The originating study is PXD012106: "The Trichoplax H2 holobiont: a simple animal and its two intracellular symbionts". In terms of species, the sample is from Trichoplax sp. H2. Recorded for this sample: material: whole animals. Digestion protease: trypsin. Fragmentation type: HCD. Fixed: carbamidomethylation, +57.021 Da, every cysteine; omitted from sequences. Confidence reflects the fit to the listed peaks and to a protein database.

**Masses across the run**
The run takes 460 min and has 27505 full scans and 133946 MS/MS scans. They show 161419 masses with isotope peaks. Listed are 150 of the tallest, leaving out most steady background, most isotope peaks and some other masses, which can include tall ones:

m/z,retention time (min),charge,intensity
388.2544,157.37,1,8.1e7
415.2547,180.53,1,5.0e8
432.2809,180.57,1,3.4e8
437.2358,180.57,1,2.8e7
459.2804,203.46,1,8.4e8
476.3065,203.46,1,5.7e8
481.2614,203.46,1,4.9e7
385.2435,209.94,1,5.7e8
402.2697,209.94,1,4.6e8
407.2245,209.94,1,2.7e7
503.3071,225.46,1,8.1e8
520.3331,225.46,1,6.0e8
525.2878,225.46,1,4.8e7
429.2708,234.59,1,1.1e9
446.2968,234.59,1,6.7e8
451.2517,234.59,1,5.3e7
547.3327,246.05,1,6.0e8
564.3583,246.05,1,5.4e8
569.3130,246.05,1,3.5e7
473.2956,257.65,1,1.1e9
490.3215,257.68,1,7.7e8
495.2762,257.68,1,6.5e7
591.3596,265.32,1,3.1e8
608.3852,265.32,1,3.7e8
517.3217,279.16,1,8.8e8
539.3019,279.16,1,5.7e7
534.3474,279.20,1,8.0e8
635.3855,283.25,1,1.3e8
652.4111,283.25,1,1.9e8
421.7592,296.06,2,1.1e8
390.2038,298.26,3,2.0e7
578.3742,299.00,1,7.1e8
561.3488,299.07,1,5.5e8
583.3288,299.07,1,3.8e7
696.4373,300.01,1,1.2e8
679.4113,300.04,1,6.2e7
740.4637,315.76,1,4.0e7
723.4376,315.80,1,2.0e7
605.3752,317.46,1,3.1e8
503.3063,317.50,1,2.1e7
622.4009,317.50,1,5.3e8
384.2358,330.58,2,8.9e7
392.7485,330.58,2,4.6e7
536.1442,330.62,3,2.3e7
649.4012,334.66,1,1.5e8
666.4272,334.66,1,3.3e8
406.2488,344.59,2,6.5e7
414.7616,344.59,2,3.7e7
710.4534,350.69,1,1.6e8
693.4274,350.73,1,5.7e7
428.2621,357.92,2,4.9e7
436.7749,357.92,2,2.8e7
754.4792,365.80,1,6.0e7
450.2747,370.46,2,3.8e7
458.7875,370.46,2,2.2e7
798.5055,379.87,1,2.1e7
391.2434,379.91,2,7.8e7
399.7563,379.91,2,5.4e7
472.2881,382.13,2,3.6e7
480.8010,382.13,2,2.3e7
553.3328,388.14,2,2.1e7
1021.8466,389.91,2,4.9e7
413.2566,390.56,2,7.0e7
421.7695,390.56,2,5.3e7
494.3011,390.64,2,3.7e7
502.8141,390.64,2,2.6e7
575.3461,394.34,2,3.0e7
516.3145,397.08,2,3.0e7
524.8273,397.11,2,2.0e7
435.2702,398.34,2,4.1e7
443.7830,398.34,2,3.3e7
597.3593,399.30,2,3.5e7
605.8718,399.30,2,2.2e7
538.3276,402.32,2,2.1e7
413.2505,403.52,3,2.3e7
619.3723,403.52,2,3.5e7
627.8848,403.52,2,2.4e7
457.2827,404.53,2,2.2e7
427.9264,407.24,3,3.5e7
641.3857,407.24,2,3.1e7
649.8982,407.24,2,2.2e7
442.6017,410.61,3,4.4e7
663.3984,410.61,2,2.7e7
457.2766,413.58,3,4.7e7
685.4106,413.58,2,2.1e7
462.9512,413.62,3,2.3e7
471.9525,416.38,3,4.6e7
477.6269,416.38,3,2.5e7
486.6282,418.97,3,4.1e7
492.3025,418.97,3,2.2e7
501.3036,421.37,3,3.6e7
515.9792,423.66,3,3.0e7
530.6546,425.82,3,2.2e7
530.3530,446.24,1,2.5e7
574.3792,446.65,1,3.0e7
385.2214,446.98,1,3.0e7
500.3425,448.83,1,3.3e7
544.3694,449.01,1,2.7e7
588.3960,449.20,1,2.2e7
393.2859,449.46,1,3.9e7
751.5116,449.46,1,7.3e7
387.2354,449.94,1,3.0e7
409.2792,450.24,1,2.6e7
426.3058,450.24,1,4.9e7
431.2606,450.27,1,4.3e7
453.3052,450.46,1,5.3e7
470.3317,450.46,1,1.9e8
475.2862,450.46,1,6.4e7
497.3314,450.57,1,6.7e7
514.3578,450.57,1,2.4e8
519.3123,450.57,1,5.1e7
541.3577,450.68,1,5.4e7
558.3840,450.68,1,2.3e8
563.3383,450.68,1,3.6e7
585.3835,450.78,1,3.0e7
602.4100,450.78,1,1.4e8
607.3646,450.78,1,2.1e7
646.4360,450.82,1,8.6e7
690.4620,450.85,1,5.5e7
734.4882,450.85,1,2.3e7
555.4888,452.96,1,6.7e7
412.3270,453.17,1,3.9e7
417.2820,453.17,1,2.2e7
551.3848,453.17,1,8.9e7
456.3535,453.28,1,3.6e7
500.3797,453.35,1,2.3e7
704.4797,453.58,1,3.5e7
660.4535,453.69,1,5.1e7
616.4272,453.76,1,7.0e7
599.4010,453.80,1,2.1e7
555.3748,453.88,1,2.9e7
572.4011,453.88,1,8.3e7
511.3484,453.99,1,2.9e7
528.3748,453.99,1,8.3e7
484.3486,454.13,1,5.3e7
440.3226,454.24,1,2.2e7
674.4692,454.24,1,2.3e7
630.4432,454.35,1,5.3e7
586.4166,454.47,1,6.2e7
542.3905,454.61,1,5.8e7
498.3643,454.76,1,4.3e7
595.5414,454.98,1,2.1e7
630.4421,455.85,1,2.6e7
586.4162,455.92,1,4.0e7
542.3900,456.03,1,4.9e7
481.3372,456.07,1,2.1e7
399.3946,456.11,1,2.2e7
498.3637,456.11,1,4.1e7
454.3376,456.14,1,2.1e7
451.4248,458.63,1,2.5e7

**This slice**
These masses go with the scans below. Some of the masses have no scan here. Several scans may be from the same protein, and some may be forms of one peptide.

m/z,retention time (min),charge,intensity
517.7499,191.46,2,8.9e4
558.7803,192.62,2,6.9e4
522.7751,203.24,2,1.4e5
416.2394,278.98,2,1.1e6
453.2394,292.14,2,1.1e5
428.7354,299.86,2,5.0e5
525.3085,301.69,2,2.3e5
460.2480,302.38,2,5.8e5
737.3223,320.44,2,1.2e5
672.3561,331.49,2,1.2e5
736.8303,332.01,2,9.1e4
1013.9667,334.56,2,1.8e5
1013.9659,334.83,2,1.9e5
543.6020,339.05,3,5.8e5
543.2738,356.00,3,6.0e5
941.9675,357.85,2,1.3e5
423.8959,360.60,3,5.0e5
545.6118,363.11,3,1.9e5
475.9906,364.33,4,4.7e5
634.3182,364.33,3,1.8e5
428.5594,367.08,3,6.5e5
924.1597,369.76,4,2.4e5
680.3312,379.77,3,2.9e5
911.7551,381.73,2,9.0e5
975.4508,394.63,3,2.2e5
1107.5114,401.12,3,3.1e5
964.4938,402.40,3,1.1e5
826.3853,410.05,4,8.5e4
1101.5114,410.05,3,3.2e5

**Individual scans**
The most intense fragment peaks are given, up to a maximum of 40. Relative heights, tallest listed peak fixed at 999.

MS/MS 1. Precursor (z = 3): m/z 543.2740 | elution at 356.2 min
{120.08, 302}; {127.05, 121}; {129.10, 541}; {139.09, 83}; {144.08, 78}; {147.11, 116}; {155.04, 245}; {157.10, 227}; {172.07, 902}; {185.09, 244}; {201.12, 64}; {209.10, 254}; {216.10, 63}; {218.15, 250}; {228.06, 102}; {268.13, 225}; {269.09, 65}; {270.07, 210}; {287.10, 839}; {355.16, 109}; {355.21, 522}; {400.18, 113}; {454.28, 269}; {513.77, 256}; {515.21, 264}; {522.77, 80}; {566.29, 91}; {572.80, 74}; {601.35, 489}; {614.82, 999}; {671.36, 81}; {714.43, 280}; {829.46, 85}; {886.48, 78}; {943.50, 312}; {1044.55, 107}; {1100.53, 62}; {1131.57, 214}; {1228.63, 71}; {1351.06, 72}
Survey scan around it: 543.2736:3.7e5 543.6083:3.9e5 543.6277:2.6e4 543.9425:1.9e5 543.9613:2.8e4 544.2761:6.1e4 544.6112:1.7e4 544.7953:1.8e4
Putative IDs:
* NGDLPSTGGDIFVHAK | 0.99
Protein: Dyp-type peroxidase (TRIADDRAFT_20245, B3RLX2, Trichoplax adhaerens)
Annotation: immonium F 120.08 | y1-H2O 129.10 | a2 144.08 | y1 147.11 | b2-NH3 155.04 | internal PS-CO 157.10 | b2 172.07 | internal PS 185.09 | y2-NH3 201.12 | internal HA 209.10 | internal TGG 216.10 | y2 218.15 | b3-H2O 269.09 | b3-NH3 270.07 | b3 287.10 | y3 355.21 | b4 400.18 | y4 454.28 | y10-H2O++ 513.77 | internal PSTGGD 515.21 | y10++ 522.77 | y11++ 566.29 | y5 601.35 | y12++ 614.82 | y13++ 671.36 | y6 714.43 | y7 829.46 | y8 886.48 | y9 943.50 | y10 1044.55 | y11 1131.57 | y12 1228.63

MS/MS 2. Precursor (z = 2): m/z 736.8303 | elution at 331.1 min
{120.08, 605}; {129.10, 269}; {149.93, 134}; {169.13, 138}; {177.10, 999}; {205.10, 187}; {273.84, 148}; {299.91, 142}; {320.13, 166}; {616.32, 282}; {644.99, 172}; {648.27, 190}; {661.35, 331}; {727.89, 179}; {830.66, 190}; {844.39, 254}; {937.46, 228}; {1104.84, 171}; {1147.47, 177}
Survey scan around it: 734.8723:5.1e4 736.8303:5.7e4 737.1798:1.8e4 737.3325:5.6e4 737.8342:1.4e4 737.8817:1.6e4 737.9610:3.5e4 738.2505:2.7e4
Putative IDs:
* GFDSEFENGLTEK | 0.90
Protein: Uncharacterized protein (TRIADDRAFT_62241, B3SD84, Trichoplax adhaerens)
Annotation: immonium F 120.08 | y1-H2O 129.10 | a2 177.10 | b2 205.10 | b3 320.13 | y6 661.35 | y8 937.46

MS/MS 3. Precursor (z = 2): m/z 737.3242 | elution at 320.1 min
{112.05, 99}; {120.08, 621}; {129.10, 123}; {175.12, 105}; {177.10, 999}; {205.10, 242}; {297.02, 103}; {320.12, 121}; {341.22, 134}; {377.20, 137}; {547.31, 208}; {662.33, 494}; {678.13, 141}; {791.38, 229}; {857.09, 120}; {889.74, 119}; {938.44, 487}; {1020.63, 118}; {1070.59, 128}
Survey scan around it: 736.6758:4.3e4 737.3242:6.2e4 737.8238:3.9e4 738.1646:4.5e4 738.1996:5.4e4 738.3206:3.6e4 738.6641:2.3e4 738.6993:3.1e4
Compared with scan 2, this peptide measures about 0.99 Da heavier. Shared peaks include scan 2's b2 and b3. Moved by the same mass: that scan's y6 to 662.33, y8 to 938.44.
Putative IDs:
* GFDSEFEN(+0.98)GLTEK | 0.99
Protein: Uncharacterized protein (TRIADDRAFT_62241, B3SD84, Trichoplax adhaerens)
Annotation: immonium F 120.08 | y1-H2O 129.10 | a2 177.10 | b2 205.10 | b3 320.12 | y3 377.20 | y5 547.31 | y6 662.33 | y7 791.38 | y8 938.44

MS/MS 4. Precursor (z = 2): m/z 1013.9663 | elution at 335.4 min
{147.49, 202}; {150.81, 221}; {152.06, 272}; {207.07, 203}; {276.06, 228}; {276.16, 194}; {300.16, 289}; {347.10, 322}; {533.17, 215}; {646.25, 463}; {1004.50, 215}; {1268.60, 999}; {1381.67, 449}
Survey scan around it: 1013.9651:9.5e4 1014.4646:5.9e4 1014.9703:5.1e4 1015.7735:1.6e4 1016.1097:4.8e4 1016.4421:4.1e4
Putative IDs:
* IADCGEITVDQSFSIDKE | 0.60
Protein: Peptidyl-prolyl cis-trans isomerase (TRIADDRAFT_37364, B3RS46, Trichoplax adhaerens), if the peptide is right
Annotation: y2 276.16 | b3 300.16 | internal ADC 347.10 | b6 646.25 | y11 1268.60

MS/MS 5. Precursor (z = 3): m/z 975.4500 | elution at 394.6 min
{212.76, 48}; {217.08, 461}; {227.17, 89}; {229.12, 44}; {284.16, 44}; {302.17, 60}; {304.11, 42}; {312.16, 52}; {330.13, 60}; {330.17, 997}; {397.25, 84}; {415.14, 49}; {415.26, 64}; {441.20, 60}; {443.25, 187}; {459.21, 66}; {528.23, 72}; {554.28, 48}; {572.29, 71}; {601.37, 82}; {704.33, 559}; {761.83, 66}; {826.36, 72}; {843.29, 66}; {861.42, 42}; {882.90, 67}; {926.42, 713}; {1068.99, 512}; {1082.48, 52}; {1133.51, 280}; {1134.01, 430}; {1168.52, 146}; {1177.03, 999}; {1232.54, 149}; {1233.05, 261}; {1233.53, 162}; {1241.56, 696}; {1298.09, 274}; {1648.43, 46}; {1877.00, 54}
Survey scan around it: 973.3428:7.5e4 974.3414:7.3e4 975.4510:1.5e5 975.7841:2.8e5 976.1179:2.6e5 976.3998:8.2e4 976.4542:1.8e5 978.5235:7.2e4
Putative IDs:
* TDLLESEWVSLEDCCTNRDELLAR | 0.99
Protein: Calponin-homology (CH) domain-containing protein (TRIADDRAFT_61380, B3SAU1, Trichoplax adhaerens)
Annotation: b2 217.08 | internal LL 227.17 | internal DL 229.12 | a3 302.17 | b3-H2O 312.16 | b3 330.17 | a4 415.26 | b4 443.25 | internal LESE 459.21 | b5-H2O 554.28 | b5 572.29 | y5 601.37 | y11++ 704.33 | y12++ 761.83 | y13++ 826.36 | y14++ 882.90 | y15++ 926.42 | y17++ 1068.99 | y18++ 1133.51 | y18++ isotope 1134.01 | y19-NH3++ 1168.52 | y19++ 1177.03 | y20-H2O++ 1232.54 | y20-NH3++ 1233.05 | y20++ 1241.56 | y21++ 1298.09

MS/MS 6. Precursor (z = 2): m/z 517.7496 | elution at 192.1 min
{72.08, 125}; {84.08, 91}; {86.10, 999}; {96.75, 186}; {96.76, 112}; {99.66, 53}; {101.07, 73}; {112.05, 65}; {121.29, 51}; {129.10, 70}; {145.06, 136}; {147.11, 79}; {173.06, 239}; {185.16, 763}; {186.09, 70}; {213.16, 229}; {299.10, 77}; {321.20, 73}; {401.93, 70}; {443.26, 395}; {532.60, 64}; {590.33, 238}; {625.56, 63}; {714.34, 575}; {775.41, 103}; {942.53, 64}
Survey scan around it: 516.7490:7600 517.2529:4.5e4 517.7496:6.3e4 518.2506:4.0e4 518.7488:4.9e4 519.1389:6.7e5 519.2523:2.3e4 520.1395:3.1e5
Putative IDs:
* DGSGQFPAQK | 0.99
Protein: GST C-terminal domain-containing protein (TRIADDRAFT_25481, B3RX27, Trichoplax adhaerens)
Annotation: immonium K-NH3 84.08 | immonium Q 101.07 | y1-H2O 129.10 | a2 145.06 | y1 147.11 | b2 173.06 | b4-H2O 299.10 | y4 443.26 | y5 590.33 | y7 775.41

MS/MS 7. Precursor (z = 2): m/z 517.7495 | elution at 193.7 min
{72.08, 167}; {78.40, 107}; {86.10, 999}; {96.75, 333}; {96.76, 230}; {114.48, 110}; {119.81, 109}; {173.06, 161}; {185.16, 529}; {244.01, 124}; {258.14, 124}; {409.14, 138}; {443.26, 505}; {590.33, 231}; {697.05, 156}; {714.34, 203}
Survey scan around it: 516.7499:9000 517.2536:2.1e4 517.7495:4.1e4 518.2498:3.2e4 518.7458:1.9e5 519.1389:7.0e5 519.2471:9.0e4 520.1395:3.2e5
Same precursor as scan 6, but 2 min later. The peaks in common include scan 6's b2, y4 and y5.
Putative IDs:
* DGSGQFPAQK | 0.90
Protein: GST C-terminal domain-containing protein (TRIADDRAFT_25481, B3RX27, Trichoplax adhaerens)
Annotation: b2 173.06 | y2-NH3 258.14 | y4 443.26 | y5 590.33

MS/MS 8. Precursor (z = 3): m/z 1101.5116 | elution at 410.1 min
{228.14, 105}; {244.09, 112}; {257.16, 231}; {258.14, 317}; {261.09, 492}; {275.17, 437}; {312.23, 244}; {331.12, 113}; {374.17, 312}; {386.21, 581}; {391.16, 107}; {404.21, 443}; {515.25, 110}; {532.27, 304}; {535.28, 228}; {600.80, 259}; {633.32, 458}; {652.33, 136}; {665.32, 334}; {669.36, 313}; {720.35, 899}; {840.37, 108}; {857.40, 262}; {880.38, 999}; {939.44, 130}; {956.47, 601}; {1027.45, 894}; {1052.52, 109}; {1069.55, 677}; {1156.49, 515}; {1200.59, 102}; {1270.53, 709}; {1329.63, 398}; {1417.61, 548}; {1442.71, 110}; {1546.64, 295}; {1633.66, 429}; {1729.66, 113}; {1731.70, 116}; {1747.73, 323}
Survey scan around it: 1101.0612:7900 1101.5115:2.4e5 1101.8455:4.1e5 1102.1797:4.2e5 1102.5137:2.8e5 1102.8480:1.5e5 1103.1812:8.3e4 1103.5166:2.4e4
Putative IDs:
* VIVNNESAEIMEILNSEFNEFCSTQEQK | 0.99
Protein: GST C-terminal domain-containing protein (TRIADDRAFT_25481, B3RX27, Trichoplax adhaerens)
Annotation: internal LN 228.14 | internal NE 244.09 | y2-H2O 257.16 | y2-NH3 258.14 | internal ME 261.09 | y2 275.17 | b3 312.23 | internal NES 331.12 | internal EIM 374.17 | y3-H2O 386.21 | internal EFN 391.16 | y3 404.21 | y4-NH3 515.25 | y4 532.27 | y5 633.32 | b6-NH3 652.33 | b6 669.36 | y6 720.35 | y7 880.38 | b9-NH3 939.44 | b9 956.47 | y8 1027.45 | b10-NH3 1052.52 | b10 1069.55 | y9 1156.49 | b11 1200.59 | y10 1270.53 | b12 1329.63 | y11 1417.61 | b13 1442.71 | y12 1546.64 | y13 1633.66 | y14 1747.73

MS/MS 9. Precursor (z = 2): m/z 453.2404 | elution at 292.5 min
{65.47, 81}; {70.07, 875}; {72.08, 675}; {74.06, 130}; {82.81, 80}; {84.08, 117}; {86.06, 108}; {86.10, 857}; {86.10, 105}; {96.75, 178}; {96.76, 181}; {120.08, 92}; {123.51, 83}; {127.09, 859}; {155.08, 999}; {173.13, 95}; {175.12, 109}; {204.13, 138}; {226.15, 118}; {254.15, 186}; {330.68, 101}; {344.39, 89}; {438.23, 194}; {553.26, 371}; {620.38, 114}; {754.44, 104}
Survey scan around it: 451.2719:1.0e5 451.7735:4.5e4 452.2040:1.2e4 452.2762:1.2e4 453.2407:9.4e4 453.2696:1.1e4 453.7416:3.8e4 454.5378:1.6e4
Putative IDs:
* GPVVDFSGK | 0.99
Protein: GST C-terminal domain-containing protein (TRIADDRAFT_25481, B3RX27, Trichoplax adhaerens)
Annotation: immonium P 70.07 | immonium V 72.08 | immonium K-NH3 84.08 | immonium F 120.08 | a2 127.09 | b2 155.08 | y2 204.13 | a3 226.15 | b3 254.15 | y4 438.23 | y5 553.26

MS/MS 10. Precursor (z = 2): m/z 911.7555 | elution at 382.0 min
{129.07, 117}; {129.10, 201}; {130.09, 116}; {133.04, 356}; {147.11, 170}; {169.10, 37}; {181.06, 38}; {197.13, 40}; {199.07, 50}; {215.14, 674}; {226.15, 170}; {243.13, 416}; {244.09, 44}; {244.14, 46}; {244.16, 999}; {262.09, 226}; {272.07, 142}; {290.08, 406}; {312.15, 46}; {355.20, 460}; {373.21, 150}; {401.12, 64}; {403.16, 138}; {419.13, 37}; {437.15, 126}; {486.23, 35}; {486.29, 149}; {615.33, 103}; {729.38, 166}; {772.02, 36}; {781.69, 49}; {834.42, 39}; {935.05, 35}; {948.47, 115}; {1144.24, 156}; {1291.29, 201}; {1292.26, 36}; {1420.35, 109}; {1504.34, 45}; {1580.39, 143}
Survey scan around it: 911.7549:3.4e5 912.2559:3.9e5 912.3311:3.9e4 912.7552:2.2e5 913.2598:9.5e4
Putative IDs: unknown

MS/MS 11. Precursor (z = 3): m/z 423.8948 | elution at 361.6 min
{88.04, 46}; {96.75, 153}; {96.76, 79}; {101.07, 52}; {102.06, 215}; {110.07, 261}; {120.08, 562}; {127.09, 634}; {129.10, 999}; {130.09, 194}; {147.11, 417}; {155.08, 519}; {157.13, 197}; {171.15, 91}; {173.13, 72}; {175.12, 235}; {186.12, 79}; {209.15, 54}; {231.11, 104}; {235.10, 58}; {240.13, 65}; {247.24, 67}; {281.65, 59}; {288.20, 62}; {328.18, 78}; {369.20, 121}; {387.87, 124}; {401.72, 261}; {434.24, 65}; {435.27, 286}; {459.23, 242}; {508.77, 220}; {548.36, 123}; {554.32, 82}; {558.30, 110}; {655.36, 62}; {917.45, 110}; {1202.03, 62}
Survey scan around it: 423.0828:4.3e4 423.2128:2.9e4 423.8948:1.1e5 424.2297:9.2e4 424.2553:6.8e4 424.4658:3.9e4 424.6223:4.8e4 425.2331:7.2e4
Putative IDs:
* GPVVDFTGKHGR | 0.99
Protein: a variant or close relative of GST C-terminal domain-containing protein (TRIADDRAFT_25481, B3RX27, Trichoplax adhaerens)
Annotation: immonium D 88.04 | immonium H 110.07 | immonium F 120.08 | a2 127.09 | b2 155.08 | y1 175.12 | internal GK 186.12 | y6++ 328.18 | y3 369.20 | y7++ 401.72 | internal FTGK 434.24 | y8++ 459.23 | y9++ 508.77 | y5 554.32 | y10++ 558.30 | y6 655.36 | y8 917.45

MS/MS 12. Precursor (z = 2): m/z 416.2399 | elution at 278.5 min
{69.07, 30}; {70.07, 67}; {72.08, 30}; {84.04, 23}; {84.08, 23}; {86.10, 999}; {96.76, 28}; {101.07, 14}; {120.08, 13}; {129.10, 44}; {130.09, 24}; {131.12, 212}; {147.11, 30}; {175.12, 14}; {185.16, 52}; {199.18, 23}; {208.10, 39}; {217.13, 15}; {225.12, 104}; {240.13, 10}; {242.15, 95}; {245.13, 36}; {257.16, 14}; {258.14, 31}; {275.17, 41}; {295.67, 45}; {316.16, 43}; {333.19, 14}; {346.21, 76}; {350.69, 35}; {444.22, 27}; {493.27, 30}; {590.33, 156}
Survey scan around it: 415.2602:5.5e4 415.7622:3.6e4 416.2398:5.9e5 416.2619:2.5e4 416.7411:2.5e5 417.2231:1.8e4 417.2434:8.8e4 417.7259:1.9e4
Putative IDs:
* IQPFAQK | 0.99
Protein: Lysosome-associated membrane glycoprotein 5 (TRIADDRAFT_63491, B3RKY6, Trichoplax adhaerens)
Annotation: immonium P 70.07 | immonium Q-NH3 84.04 | immonium K-NH3 84.08 | immonium L/I 86.10 | immonium Q 101.07 | immonium F 120.08 | y1-H2O 129.10 | y1-NH3 130.09 | y1 147.11 | internal PF-CO 217.13 | b2-NH3 225.12 | b2 242.15 | internal PF 245.13 | y2-H2O 257.16 | y2-NH3 258.14 | y2 275.17 | y5++ 295.67 | internal PFA 316.16 | y3 346.21 | internal QPFA 444.22 | y4 493.27 | y5 590.33

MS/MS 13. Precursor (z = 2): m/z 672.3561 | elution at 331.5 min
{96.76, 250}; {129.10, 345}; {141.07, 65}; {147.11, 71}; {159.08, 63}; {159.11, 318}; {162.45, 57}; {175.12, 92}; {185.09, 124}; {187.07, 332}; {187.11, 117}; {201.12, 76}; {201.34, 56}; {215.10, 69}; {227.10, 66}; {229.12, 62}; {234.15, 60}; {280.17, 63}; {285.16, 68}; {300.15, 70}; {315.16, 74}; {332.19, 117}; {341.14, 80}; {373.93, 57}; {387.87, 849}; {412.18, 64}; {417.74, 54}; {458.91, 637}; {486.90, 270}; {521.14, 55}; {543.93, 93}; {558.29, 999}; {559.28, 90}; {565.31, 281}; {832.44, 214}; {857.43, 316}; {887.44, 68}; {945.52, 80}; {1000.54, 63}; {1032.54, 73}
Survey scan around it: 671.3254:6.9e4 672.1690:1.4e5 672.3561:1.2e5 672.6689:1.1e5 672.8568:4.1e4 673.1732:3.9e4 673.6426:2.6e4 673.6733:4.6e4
Putative IDs:
* VDPSLIEDIQSK | 0.90
Protein: Calponin-homology (CH) domain-containing protein (TRIADDRAFT_61380, B3SAU1, Trichoplax adhaerens)
Annotation: y1-H2O 129.10 | y1 147.11 | a2 187.11 | b2 215.10 | y2 234.15 | y10++ 565.31 | y7 832.44 | y8 945.52 | y9 1032.54

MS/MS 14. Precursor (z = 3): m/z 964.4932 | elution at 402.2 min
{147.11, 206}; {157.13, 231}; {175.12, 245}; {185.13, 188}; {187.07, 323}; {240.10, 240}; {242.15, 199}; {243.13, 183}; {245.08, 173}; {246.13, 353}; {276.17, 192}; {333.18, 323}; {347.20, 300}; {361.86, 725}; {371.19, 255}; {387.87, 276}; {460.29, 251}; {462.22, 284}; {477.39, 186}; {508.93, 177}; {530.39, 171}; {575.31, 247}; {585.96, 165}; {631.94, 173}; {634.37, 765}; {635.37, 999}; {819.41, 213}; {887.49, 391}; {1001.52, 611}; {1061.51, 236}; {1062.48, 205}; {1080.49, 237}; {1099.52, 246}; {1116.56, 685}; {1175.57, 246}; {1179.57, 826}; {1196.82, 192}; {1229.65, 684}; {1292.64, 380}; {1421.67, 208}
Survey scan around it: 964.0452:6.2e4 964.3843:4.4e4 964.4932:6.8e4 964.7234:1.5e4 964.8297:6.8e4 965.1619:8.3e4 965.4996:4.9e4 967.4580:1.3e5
Putative IDs:
* AIASDIDGHEAVIEQILDNGQEILATR | 0.99
Protein: Calponin-homology (CH) domain-containing protein (TRIADDRAFT_61380, B3SAU1, Trichoplax adhaerens)
Annotation: a2 157.13 | y1 175.12 | b2 185.13 | internal QI 242.15 | internal IE 243.13 | y2 276.17 | y3 347.20 | internal IEQ 371.19 | y4 460.29 | y8 887.49 | y9 1001.52 | b11-H2O 1062.48 | b11 1080.49 | y10 1116.56 | b12 1179.57 | y11 1229.65 | b13 1292.64 | b14 1421.67

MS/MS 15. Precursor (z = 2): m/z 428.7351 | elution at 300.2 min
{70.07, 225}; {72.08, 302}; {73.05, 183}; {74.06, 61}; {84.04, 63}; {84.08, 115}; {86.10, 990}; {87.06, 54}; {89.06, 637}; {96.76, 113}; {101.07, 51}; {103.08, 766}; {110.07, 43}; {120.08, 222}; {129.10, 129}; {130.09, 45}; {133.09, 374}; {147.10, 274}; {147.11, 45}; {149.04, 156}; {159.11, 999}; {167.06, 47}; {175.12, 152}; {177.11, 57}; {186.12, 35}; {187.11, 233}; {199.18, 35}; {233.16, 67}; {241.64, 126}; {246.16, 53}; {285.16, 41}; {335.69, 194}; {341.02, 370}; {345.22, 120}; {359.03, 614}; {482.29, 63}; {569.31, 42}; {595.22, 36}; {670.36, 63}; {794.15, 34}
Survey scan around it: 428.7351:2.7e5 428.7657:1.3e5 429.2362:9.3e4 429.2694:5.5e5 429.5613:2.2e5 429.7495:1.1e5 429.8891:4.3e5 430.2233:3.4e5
Putative IDs:
* SVTSHVAR | 0.99
Protein: Dyp-type peroxidase (TRIADDRAFT_20245, B3RLX2, Trichoplax adhaerens)
Annotation: immonium V 72.08 | immonium T 74.06 | immonium H 110.07 | a2 159.11 | y1 175.12 | b2 187.11 | y4++ 241.64 | y2 246.16 | y5++ 285.16 | y6++ 335.69 | y3 345.22 | y4 482.29 | y5 569.31 | y6 670.36

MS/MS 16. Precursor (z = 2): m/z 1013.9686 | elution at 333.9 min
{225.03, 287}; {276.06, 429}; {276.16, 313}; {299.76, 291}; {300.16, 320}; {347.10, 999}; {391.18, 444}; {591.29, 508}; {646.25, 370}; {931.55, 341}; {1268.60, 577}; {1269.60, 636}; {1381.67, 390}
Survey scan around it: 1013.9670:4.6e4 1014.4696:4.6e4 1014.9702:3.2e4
Putative IDs:
* IADCGEITVDQSFSIDKE | 0.90
Protein: Peptidyl-prolyl cis-trans isomerase (TRIADDRAFT_37364, B3RS46, Trichoplax adhaerens)
Annotation: internal DC 276.06 | y2 276.16 | b3 300.16 | internal ADC 347.10 | y3 391.18 | y5 591.29 | b6 646.25 | y11 1268.60 | y11 isotope 1269.60 | y12 1381.67

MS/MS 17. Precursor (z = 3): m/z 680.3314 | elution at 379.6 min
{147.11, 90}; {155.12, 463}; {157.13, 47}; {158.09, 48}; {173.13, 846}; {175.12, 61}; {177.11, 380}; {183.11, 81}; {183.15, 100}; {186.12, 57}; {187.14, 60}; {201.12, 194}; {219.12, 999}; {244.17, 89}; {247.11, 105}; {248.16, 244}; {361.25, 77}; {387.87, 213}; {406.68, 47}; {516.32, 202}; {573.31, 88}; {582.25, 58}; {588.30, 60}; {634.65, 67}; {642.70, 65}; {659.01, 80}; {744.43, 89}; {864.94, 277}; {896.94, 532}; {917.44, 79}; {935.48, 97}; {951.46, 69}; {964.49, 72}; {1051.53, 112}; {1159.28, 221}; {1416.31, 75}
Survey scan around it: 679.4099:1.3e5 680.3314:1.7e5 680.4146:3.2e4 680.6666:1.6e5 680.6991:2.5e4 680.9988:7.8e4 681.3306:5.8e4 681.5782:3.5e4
Putative IDs:
* M(+15.99)VGEGRDNLSDDIM(+15.99)LLTK | 0.90
Protein: Dyp-type peroxidase (TRIADDRAFT_20245, B3RLX2, Trichoplax adhaerens)
Annotation: y1 147.11 | b2-CH4SO 183.11 | a2 219.12 | b2 247.11 | y2 248.16 | y3 361.25 | y16-CH4SO++ 864.94 | y16++ 896.94 | y8 964.49 | y9 1051.53

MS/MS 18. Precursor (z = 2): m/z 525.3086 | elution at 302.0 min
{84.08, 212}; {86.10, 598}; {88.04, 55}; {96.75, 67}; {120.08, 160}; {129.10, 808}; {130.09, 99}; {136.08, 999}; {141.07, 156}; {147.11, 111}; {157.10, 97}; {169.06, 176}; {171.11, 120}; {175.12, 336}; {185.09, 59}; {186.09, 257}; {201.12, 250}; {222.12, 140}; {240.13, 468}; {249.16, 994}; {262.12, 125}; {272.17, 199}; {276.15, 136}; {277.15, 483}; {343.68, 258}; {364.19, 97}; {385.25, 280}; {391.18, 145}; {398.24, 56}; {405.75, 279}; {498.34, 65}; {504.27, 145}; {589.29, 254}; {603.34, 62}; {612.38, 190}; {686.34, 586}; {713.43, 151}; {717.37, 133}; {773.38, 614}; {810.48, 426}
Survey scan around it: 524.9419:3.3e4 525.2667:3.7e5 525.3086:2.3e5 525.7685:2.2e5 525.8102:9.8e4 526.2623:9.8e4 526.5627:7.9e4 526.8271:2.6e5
Putative IDs:
* (-17.03)-QKPTNILPR | 0.99
Protein: GST C-terminal domain-containing protein (TRIADDRAFT_25481, B3RX27, Trichoplax adhaerens)
Annotation: immonium K-NH3 84.08 | immonium L/I 86.10 | y1 175.12 | b2-H2O 222.12 | b2 240.13 | y2 272.17 | y3 385.25 | y7++ 405.75 | y4 498.34 | y5 612.38 | y6 713.43 | y7 810.48
Likely co-fragmented peptide: ANFNVIDEK, 2+, precursor 525.27. Ions: y1 147.11 | b2 186.09 | y2 276.15 | y3 391.18 | y4 504.27 | y5 603.34 | y6 717.37

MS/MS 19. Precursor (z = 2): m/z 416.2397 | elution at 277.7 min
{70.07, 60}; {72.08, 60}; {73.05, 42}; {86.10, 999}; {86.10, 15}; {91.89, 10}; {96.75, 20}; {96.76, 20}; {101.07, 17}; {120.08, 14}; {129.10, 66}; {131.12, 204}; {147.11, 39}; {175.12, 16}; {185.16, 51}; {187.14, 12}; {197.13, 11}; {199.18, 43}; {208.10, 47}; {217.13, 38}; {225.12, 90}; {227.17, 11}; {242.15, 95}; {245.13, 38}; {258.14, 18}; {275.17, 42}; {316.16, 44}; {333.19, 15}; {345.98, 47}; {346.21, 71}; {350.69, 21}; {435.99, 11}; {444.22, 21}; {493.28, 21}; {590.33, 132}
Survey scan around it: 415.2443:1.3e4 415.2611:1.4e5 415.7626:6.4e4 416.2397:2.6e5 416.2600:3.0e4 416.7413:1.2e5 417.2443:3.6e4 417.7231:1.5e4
The same precursor as scan 12. Shared peaks include that scan's b2, y1, y2, y3, y4 and y5.
Putative IDs:
* IQPFAQK | 0.99
Protein: Lysosome-associated membrane glycoprotein 5 (TRIADDRAFT_63491, B3RKY6, Trichoplax adhaerens)
Annotation: immonium P 70.07 | immonium L/I 86.10 | immonium Q 101.07 | immonium F 120.08 | y1-H2O 129.10 | y1 147.11 | internal PF-CO 217.13 | b2-NH3 225.12 | b2 242.15 | internal PF 245.13 | y2-NH3 258.14 | y2 275.17 | internal PFA 316.16 | y3 346.21 | internal QPFA 444.22 | y4 493.28 | y5 590.33

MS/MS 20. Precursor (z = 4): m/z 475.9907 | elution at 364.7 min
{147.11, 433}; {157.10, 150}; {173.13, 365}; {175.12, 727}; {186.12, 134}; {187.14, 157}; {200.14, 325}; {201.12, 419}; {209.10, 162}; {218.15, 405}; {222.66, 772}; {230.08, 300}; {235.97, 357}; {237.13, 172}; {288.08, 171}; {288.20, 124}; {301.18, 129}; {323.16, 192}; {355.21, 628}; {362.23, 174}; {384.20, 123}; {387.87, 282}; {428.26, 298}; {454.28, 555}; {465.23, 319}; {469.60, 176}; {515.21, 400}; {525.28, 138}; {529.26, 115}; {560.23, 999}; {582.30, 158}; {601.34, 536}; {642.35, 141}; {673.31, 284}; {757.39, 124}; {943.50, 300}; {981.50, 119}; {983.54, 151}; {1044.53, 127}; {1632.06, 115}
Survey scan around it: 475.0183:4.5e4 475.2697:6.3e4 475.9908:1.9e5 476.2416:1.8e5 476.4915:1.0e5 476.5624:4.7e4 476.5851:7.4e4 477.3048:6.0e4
Relative to scan 1, the neutral mass is about 273.13 Da heavier. Recurring here: scan 1's y1, y2, y3, y4, y5 and y9. Shifted by that mass: scan 1's b3 to 560.23 (b6 here), b4 to 673.31 (b7 here).
Putative IDs:
* SGKN(+0.98)GDLPSTGGDIFVHAK | 0.90
Protein: Dyp-type peroxidase (TRIADDRAFT_20245, B3RLX2, Trichoplax adhaerens)
Annotation: y1 147.11 | internal GK 186.12 | y2-H2O 200.14 | y5+++ 201.12 | internal HA 209.10 | y2 218.15 | internal GGD 230.08 | internal VH 237.13 | internal N(+0.98)GD 288.08 | y5++ 301.18 | y3 355.21 | internal FVH 384.20 | y4 454.28 | internal PSTGGD 515.21 | b6 560.23 | y5 601.34 | b7 673.31 | y15++ 757.39 | y9 943.50

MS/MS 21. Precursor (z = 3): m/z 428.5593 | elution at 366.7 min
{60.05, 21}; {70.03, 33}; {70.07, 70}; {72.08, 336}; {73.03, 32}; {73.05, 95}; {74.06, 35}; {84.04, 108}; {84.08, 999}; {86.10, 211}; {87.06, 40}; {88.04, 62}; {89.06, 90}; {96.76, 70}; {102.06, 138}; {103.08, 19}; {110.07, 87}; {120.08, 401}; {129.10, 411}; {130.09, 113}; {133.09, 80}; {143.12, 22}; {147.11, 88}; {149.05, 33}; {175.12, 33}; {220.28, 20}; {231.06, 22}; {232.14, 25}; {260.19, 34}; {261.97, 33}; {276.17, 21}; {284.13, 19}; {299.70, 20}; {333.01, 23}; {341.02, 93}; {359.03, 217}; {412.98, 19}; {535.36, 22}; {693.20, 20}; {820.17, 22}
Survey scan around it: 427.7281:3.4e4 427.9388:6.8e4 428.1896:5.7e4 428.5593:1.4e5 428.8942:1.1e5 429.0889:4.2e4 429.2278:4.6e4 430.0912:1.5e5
Putative IDs:
* KFDDENFKLK | 0.90
Protein: Peptidyl-prolyl cis-trans isomerase (TRIADDRAFT_37364, B3RS46, Trichoplax adhaerens)
Annotation: y1++ 74.06 | immonium E-H2O 84.04 | immonium K-NH3 84.08 | immonium L/I 86.10 | immonium N 87.06 | immonium D 88.04 | immonium E 102.06 | immonium F 120.08 | y1-H2O 129.10 | y1-NH3 130.09 | y1 147.11 | y2 260.19 | b2 276.17 | y4 535.36

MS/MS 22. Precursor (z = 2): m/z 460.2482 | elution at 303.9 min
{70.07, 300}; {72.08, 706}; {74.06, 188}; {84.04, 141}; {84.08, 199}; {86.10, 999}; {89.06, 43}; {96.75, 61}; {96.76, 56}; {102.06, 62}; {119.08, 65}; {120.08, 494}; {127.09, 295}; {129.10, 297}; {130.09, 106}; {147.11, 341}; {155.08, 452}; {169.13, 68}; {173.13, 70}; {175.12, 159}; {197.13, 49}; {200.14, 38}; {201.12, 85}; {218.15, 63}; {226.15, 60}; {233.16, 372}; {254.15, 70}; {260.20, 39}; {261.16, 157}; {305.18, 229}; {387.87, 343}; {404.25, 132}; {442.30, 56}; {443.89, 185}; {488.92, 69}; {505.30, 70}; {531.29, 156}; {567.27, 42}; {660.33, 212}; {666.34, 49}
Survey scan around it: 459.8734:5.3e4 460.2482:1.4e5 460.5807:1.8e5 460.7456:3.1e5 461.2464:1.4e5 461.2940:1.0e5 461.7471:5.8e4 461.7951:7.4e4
Against scan 11, this peptide measures about 350.18 Da lighter. The peaks in common include scan 11's b2. Moved by the same mass: scan 11's y6 to 305.18 (y3 here), y8 to 567.27 (y5 here).
Putative IDs:
* GPVVDFTGK | 0.99
Protein: a variant or close relative of GST C-terminal domain-containing protein (TRIADDRAFT_25481, B3RX27, Trichoplax adhaerens)
Annotation: immonium P 70.07 | immonium V 72.08 | immonium T 74.06 | immonium K-NH3 84.08 | immonium F 120.08 | a2 127.09 | y1-H2O 129.10 | y1-NH3 130.09 | y1 147.11 | b2 155.08 | internal PV-CO 169.13 | internal PV 197.13 | a3 226.15 | b3 254.15 | y3 305.18 | y5 567.27 | y6 666.34

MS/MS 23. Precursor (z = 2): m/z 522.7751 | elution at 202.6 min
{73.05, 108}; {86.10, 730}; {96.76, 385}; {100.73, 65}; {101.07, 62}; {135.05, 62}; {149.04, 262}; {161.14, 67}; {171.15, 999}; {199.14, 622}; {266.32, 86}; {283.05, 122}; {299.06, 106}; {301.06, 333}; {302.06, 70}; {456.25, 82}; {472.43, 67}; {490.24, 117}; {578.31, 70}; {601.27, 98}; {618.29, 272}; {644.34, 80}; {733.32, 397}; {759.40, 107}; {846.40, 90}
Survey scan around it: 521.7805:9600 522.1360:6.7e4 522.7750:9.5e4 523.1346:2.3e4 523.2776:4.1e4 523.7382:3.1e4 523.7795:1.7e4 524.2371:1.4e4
Putative IDs:
* VVIDQGGNSR | 0.90
Protein: tRNA selenocysteine-associated protein 1 (TRIADDRAFT_57967, B3S287, Trichoplax adhaerens)
Annotation: immonium L/I 86.10 | a2 171.15 | b2 199.14 | y5 490.24 | y6-NH3 601.27 | y6 618.29 | y7 733.32 | y8 846.40

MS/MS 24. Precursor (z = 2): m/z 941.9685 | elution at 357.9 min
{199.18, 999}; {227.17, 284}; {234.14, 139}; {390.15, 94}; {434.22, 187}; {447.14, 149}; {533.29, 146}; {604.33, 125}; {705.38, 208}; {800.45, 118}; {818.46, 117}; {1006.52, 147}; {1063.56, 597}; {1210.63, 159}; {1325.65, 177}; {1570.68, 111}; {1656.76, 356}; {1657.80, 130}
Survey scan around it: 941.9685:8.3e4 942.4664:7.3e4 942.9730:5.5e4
Putative IDs:
* LISDEDFGSTLTAVEASK | 0.99
Protein: Calponin-homology (CH) domain-containing protein (TRIADDRAFT_61380, B3SAU1, Trichoplax adhaerens)
Annotation: a2 199.18 | b2 227.17 | y2 234.14 | y4 434.22 | y5 533.29 | y6 604.33 | y7 705.38 | y8-H2O 800.45 | y8 818.46 | y10 1006.52 | y11 1063.56 | y12 1210.63 | y13 1325.65 | y16 1656.76

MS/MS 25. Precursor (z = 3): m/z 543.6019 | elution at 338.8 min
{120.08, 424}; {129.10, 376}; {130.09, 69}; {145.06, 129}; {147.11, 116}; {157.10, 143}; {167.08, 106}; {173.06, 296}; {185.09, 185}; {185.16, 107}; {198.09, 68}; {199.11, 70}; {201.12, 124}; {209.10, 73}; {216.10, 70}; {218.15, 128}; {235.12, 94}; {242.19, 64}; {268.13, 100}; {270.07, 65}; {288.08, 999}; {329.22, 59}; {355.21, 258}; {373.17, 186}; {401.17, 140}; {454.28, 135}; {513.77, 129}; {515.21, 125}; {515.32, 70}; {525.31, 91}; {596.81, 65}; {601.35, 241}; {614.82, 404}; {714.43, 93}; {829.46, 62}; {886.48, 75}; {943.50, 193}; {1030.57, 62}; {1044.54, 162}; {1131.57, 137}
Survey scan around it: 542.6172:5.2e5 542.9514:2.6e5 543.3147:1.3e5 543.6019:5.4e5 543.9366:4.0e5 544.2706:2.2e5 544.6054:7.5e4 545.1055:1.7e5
Against scan 1, the neutral mass is about 0.98 Da heavier. Shared peaks include that scan's y5, y6, y7, y8, y9, y10, y11 and y12++. Shifted by that mass: scan 1's b2 to 173.06, b3 to 288.08, b4 to 401.17.
Putative IDs:
* N(+0.98)GDLPSTGGDIFVHAK | 0.95
Protein: Dyp-type peroxidase (TRIADDRAFT_20245, B3RLX2, Trichoplax adhaerens)
Annotation: immonium F 120.08 | y1-H2O 129.10 | y1-NH3 130.09 | a2 145.06 | y1 147.11 | internal PS-CO 157.10 | internal PS-H2O 167.08 | b2 173.06 | internal PS 185.09 | internal TGG-H2O 198.09 | y2-NH3 201.12 | internal HA 209.10 | internal TGG 216.10 | y2 218.15 | b3-H2O 270.07 | b3 288.08 | y3 355.21 | a4 373.17 | b4 401.17 | y4 454.28 | y10-H2O++ 513.77 | internal PSTGGD 515.21 | y5 601.35 | y12++ 614.82 | y6 714.43 | y7 829.46 | y8 886.48 | y9 943.50 | y10 1044.54 | y11 1131.57

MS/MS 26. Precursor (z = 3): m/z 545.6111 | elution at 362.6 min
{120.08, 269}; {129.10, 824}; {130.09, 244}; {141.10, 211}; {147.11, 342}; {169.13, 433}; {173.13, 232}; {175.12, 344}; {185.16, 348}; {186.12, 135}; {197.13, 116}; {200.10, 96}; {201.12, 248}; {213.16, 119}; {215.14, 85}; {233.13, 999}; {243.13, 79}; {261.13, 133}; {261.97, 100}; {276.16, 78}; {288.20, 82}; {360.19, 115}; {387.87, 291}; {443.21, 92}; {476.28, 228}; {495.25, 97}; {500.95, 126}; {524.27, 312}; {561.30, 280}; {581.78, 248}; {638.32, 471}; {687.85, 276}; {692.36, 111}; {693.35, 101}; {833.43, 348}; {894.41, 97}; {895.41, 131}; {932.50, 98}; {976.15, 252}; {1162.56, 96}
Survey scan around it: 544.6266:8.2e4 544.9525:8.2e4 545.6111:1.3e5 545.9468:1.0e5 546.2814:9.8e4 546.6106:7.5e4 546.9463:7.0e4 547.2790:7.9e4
Putative IDs:
* M(+15.99)IVIDDVACLRGEK | 0.99
Protein: Uncharacterized protein (TRIADDRAFT_61578, B3SBD7, Trichoplax adhaerens)
Annotation: y1-H2O 129.10 | y1-NH3 130.09 | y1 147.11 | b2-CH4SO 197.13 | a2 233.13 | b2 261.13 | b3 360.19 | internal VIDD 443.21 | y9++ 524.27 | y10++ 581.78 | y11++ 638.32 | y12++ 687.85 | y7 833.43 | y8 932.50 | y10 1162.56

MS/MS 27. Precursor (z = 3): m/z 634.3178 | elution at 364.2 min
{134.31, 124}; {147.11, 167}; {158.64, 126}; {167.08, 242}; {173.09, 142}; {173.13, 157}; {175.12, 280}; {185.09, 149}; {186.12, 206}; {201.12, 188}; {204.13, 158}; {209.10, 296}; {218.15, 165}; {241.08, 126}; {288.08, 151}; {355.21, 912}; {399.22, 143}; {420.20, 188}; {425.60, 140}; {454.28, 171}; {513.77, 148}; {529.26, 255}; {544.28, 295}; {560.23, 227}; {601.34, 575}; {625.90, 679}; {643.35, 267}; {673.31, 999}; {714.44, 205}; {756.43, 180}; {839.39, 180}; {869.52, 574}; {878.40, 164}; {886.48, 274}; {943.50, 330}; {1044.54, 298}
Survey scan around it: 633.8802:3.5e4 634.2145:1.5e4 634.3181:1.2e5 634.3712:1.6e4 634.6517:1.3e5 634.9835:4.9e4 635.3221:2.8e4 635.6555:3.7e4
Same neutral mass as scan 20, in a different charge state. Shared peaks include that scan's b6, b7, y1, y2, y3, y5 and y9.
Putative IDs:
* SGKN(+0.98)GDLPSTGGDIFVHAK | 0.90
Protein: Dyp-type peroxidase (TRIADDRAFT_20245, B3RLX2, Trichoplax adhaerens)
Annotation: y1 147.11 | internal PS-H2O 167.08 | internal PS 185.09 | internal GK 186.12 | y2-NH3 201.12 | internal HA 209.10 | y2 218.15 | internal N(+0.98)GD 288.08 | y3 355.21 | internal LPST 399.22 | b9-H2O++ 420.20 | y10-H2O++ 513.77 | b6 560.23 | y5 601.34 | b7 673.31 | b9-H2O 839.39 | y8 886.48 | y9 943.50 | y10 1044.54

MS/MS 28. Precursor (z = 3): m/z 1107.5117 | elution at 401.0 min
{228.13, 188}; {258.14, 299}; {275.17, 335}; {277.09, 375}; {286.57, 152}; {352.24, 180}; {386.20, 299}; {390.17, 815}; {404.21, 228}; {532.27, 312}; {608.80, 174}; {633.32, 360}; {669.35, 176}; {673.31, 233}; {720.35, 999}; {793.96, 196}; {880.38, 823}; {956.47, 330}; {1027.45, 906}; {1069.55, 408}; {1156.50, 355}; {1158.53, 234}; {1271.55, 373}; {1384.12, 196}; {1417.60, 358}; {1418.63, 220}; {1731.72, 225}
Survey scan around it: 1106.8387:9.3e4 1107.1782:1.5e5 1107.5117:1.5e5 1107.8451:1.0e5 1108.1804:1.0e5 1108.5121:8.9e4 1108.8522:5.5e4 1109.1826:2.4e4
Putative IDs:
* VIVNNESAEIM(+15.99)EILNSEFNEFCSTQEQK as its M+2 isotope | 0.90
Protein: GST C-terminal domain-containing protein (TRIADDRAFT_25481, B3RX27, Trichoplax adhaerens)
Annotation: internal LN 228.13 | y2-NH3 258.14 | y2 275.17 | internal M(+15.99)E 277.09 | y3-H2O 386.20 | internal EIM(+15.99) 390.17 | y3 404.21 | y4 532.27 | y5 633.32 | b6 669.35 | y6 720.35 | y7 880.38 | b9 956.47 | y8 1027.45 | b10 1069.55 | y9 1156.50 | y11 1417.60

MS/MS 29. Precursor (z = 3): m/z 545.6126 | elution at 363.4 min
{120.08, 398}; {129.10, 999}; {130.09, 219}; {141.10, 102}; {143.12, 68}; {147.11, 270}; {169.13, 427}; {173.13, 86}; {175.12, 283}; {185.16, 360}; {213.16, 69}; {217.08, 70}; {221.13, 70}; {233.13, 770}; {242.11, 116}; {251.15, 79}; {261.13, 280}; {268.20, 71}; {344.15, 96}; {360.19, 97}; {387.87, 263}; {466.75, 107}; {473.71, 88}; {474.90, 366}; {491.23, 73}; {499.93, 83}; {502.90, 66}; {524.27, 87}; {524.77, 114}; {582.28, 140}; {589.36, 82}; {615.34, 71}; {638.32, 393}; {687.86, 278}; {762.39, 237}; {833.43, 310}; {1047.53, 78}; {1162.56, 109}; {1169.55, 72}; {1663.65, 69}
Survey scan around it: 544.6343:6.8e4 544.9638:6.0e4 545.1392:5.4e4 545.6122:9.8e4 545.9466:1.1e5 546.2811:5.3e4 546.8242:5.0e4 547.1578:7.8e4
The same precursor as scan 26. Recurring here: scan 26's b2, b3, y1, y7, y9++, y10, y11++ and y12++.
Putative IDs:
* M(+15.99)IVIDDVACLRGEK | 0.99
Protein: Uncharacterized protein (TRIADDRAFT_61578, B3SBD7, Trichoplax adhaerens)
Annotation: y1-H2O 129.10 | y1-NH3 130.09 | y1 147.11 | internal IV-CO 185.16 | internal IV 213.16 | a2 233.13 | b2 261.13 | internal IDD 344.15 | b3 360.19 | y8++ 466.75 | y9++ 524.27 | y11++ 638.32 | y12++ 687.86 | y6 762.39 | y7 833.43 | y9 1047.53 | y10 1162.56

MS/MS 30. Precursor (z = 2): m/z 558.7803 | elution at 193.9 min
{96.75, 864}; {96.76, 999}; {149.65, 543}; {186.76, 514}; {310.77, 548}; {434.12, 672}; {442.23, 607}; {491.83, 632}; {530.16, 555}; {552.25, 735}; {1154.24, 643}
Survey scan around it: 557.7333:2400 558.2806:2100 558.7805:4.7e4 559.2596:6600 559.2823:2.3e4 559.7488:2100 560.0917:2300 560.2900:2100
Putative IDs: unidentified

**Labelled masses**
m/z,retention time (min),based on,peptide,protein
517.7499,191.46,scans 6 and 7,DGSGQFPAQK,GST C-terminal domain-containing protein (B3RX27)
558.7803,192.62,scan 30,unknown,-
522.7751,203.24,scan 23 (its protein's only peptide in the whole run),VVIDQGGNSR,tRNA selenocysteine-associated protein 1 (B3S287) (rests on one peptide)
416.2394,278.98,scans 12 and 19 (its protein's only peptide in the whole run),IQPFAQK,Lysosome-associated membrane glycoprotein 5 (B3RKY6) (rests on one peptide)
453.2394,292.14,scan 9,GPVVDFSGK,GST C-terminal domain-containing protein (B3RX27)
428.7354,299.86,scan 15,SVTSHVAR,Dyp-type peroxidase (B3RLX2)
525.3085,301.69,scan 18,(-17.03)-QKPTNILPR,GST C-terminal domain-containing protein (B3RX27)
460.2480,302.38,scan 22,GPVVDFTGK,a variant or close relative of GST C-terminal domain-containing protein (B3RX27)
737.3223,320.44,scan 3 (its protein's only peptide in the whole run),GFDSEFEN(+0.98)GLTEK,Uncharacterized protein (B3SD84) (rests on one peptide)
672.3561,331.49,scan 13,VDPSLIEDIQSK,Calponin-homology (CH) domain-containing protein (B3SAU1)
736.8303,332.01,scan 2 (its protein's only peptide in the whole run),GFDSEFENGLTEK,Uncharacterized protein (B3SD84) (rests on one peptide)
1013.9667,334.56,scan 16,IADCGEITVDQSFSIDKE,Peptidyl-prolyl cis-trans isomerase (B3RS46)
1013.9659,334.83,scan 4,IADCGEITVDQSFSIDKE (uncertain),"Peptidyl-prolyl cis-trans isomerase (B3RS46), if the peptide is right"
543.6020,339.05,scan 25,N(+0.98)GDLPSTGGDIFVHAK,Dyp-type peroxidase (B3RLX2)
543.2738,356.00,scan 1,NGDLPSTGGDIFVHAK,Dyp-type peroxidase (B3RLX2)
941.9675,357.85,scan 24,LISDEDFGSTLTAVEASK,Calponin-homology (CH) domain-containing protein (B3SAU1)
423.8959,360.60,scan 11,GPVVDFTGKHGR,a variant or close relative of GST C-terminal domain-containing protein (B3RX27)
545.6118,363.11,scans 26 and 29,M(+15.99)IVIDDVACLRGEK,Uncharacterized protein (B3SBD7)
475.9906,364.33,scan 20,SGKN(+0.98)GDLPSTGGDIFVHAK,Dyp-type peroxidase (B3RLX2)
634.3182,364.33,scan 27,SGKN(+0.98)GDLPSTGGDIFVHAK,Dyp-type peroxidase (B3RLX2)
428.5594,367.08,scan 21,KFDDENFKLK,Peptidyl-prolyl cis-trans isomerase (B3RS46)
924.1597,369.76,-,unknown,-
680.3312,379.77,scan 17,M(+15.99)VGEGRDNLSDDIM(+15.99)LLTK,Dyp-type peroxidase (B3RLX2)
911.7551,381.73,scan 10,unknown,-
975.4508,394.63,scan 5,TDLLESEWVSLEDCCTNRDELLAR,Calponin-homology (CH) domain-containing protein (B3SAU1)
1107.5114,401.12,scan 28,VIVNNESAEIM(+15.99)EILNSEFNEFCSTQEQK as its M+2 isotope,GST C-terminal domain-containing protein (B3RX27)
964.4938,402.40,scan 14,AIASDIDGHEAVIEQILDNGQEILATR,Calponin-homology (CH) domain-containing protein (B3SAU1)
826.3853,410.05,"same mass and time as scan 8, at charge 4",VIVNNESAEIMEILNSEFNEFCSTQEQK,GST C-terminal domain-containing protein (B3RX27)
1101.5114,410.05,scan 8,VIVNNESAEIMEILNSEFNEFCSTQEQK,GST C-terminal domain-containing protein (B3RX27)

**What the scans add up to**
- Scans 1, 15, 17, 20, 25 and 27: 4 peptides of Dyp-type peroxidase (TRIADDRAFT_20245, B3RLX2, Trichoplax adhaerens). These scans cover residues 79-97, 205-212 and 262-279 of its 298 residues.
- Scans 5, 13, 14 and 24: 4 peptides of Calponin-homology (CH) domain-containing protein (TRIADDRAFT_61380, B3SAU1, Trichoplax adhaerens). These scans cover residues 418-435, 658-684 and 1554-1589 of its 2526 residues.
- Scans 6, 7, 8, 9, 11, 18, 22 and 28: 6 peptides of GST C-terminal domain-containing protein (TRIADDRAFT_25481, B3RX27, Trichoplax adhaerens) or of its close relatives.
- Scans 16 and 21: 2 peptides of Peptidyl-prolyl cis-trans isomerase (TRIADDRAFT_37364, B3RS46, Trichoplax adhaerens). These scans cover residues 108-117 and 185-202 of its 202 residues. Scan 4 may belong here too.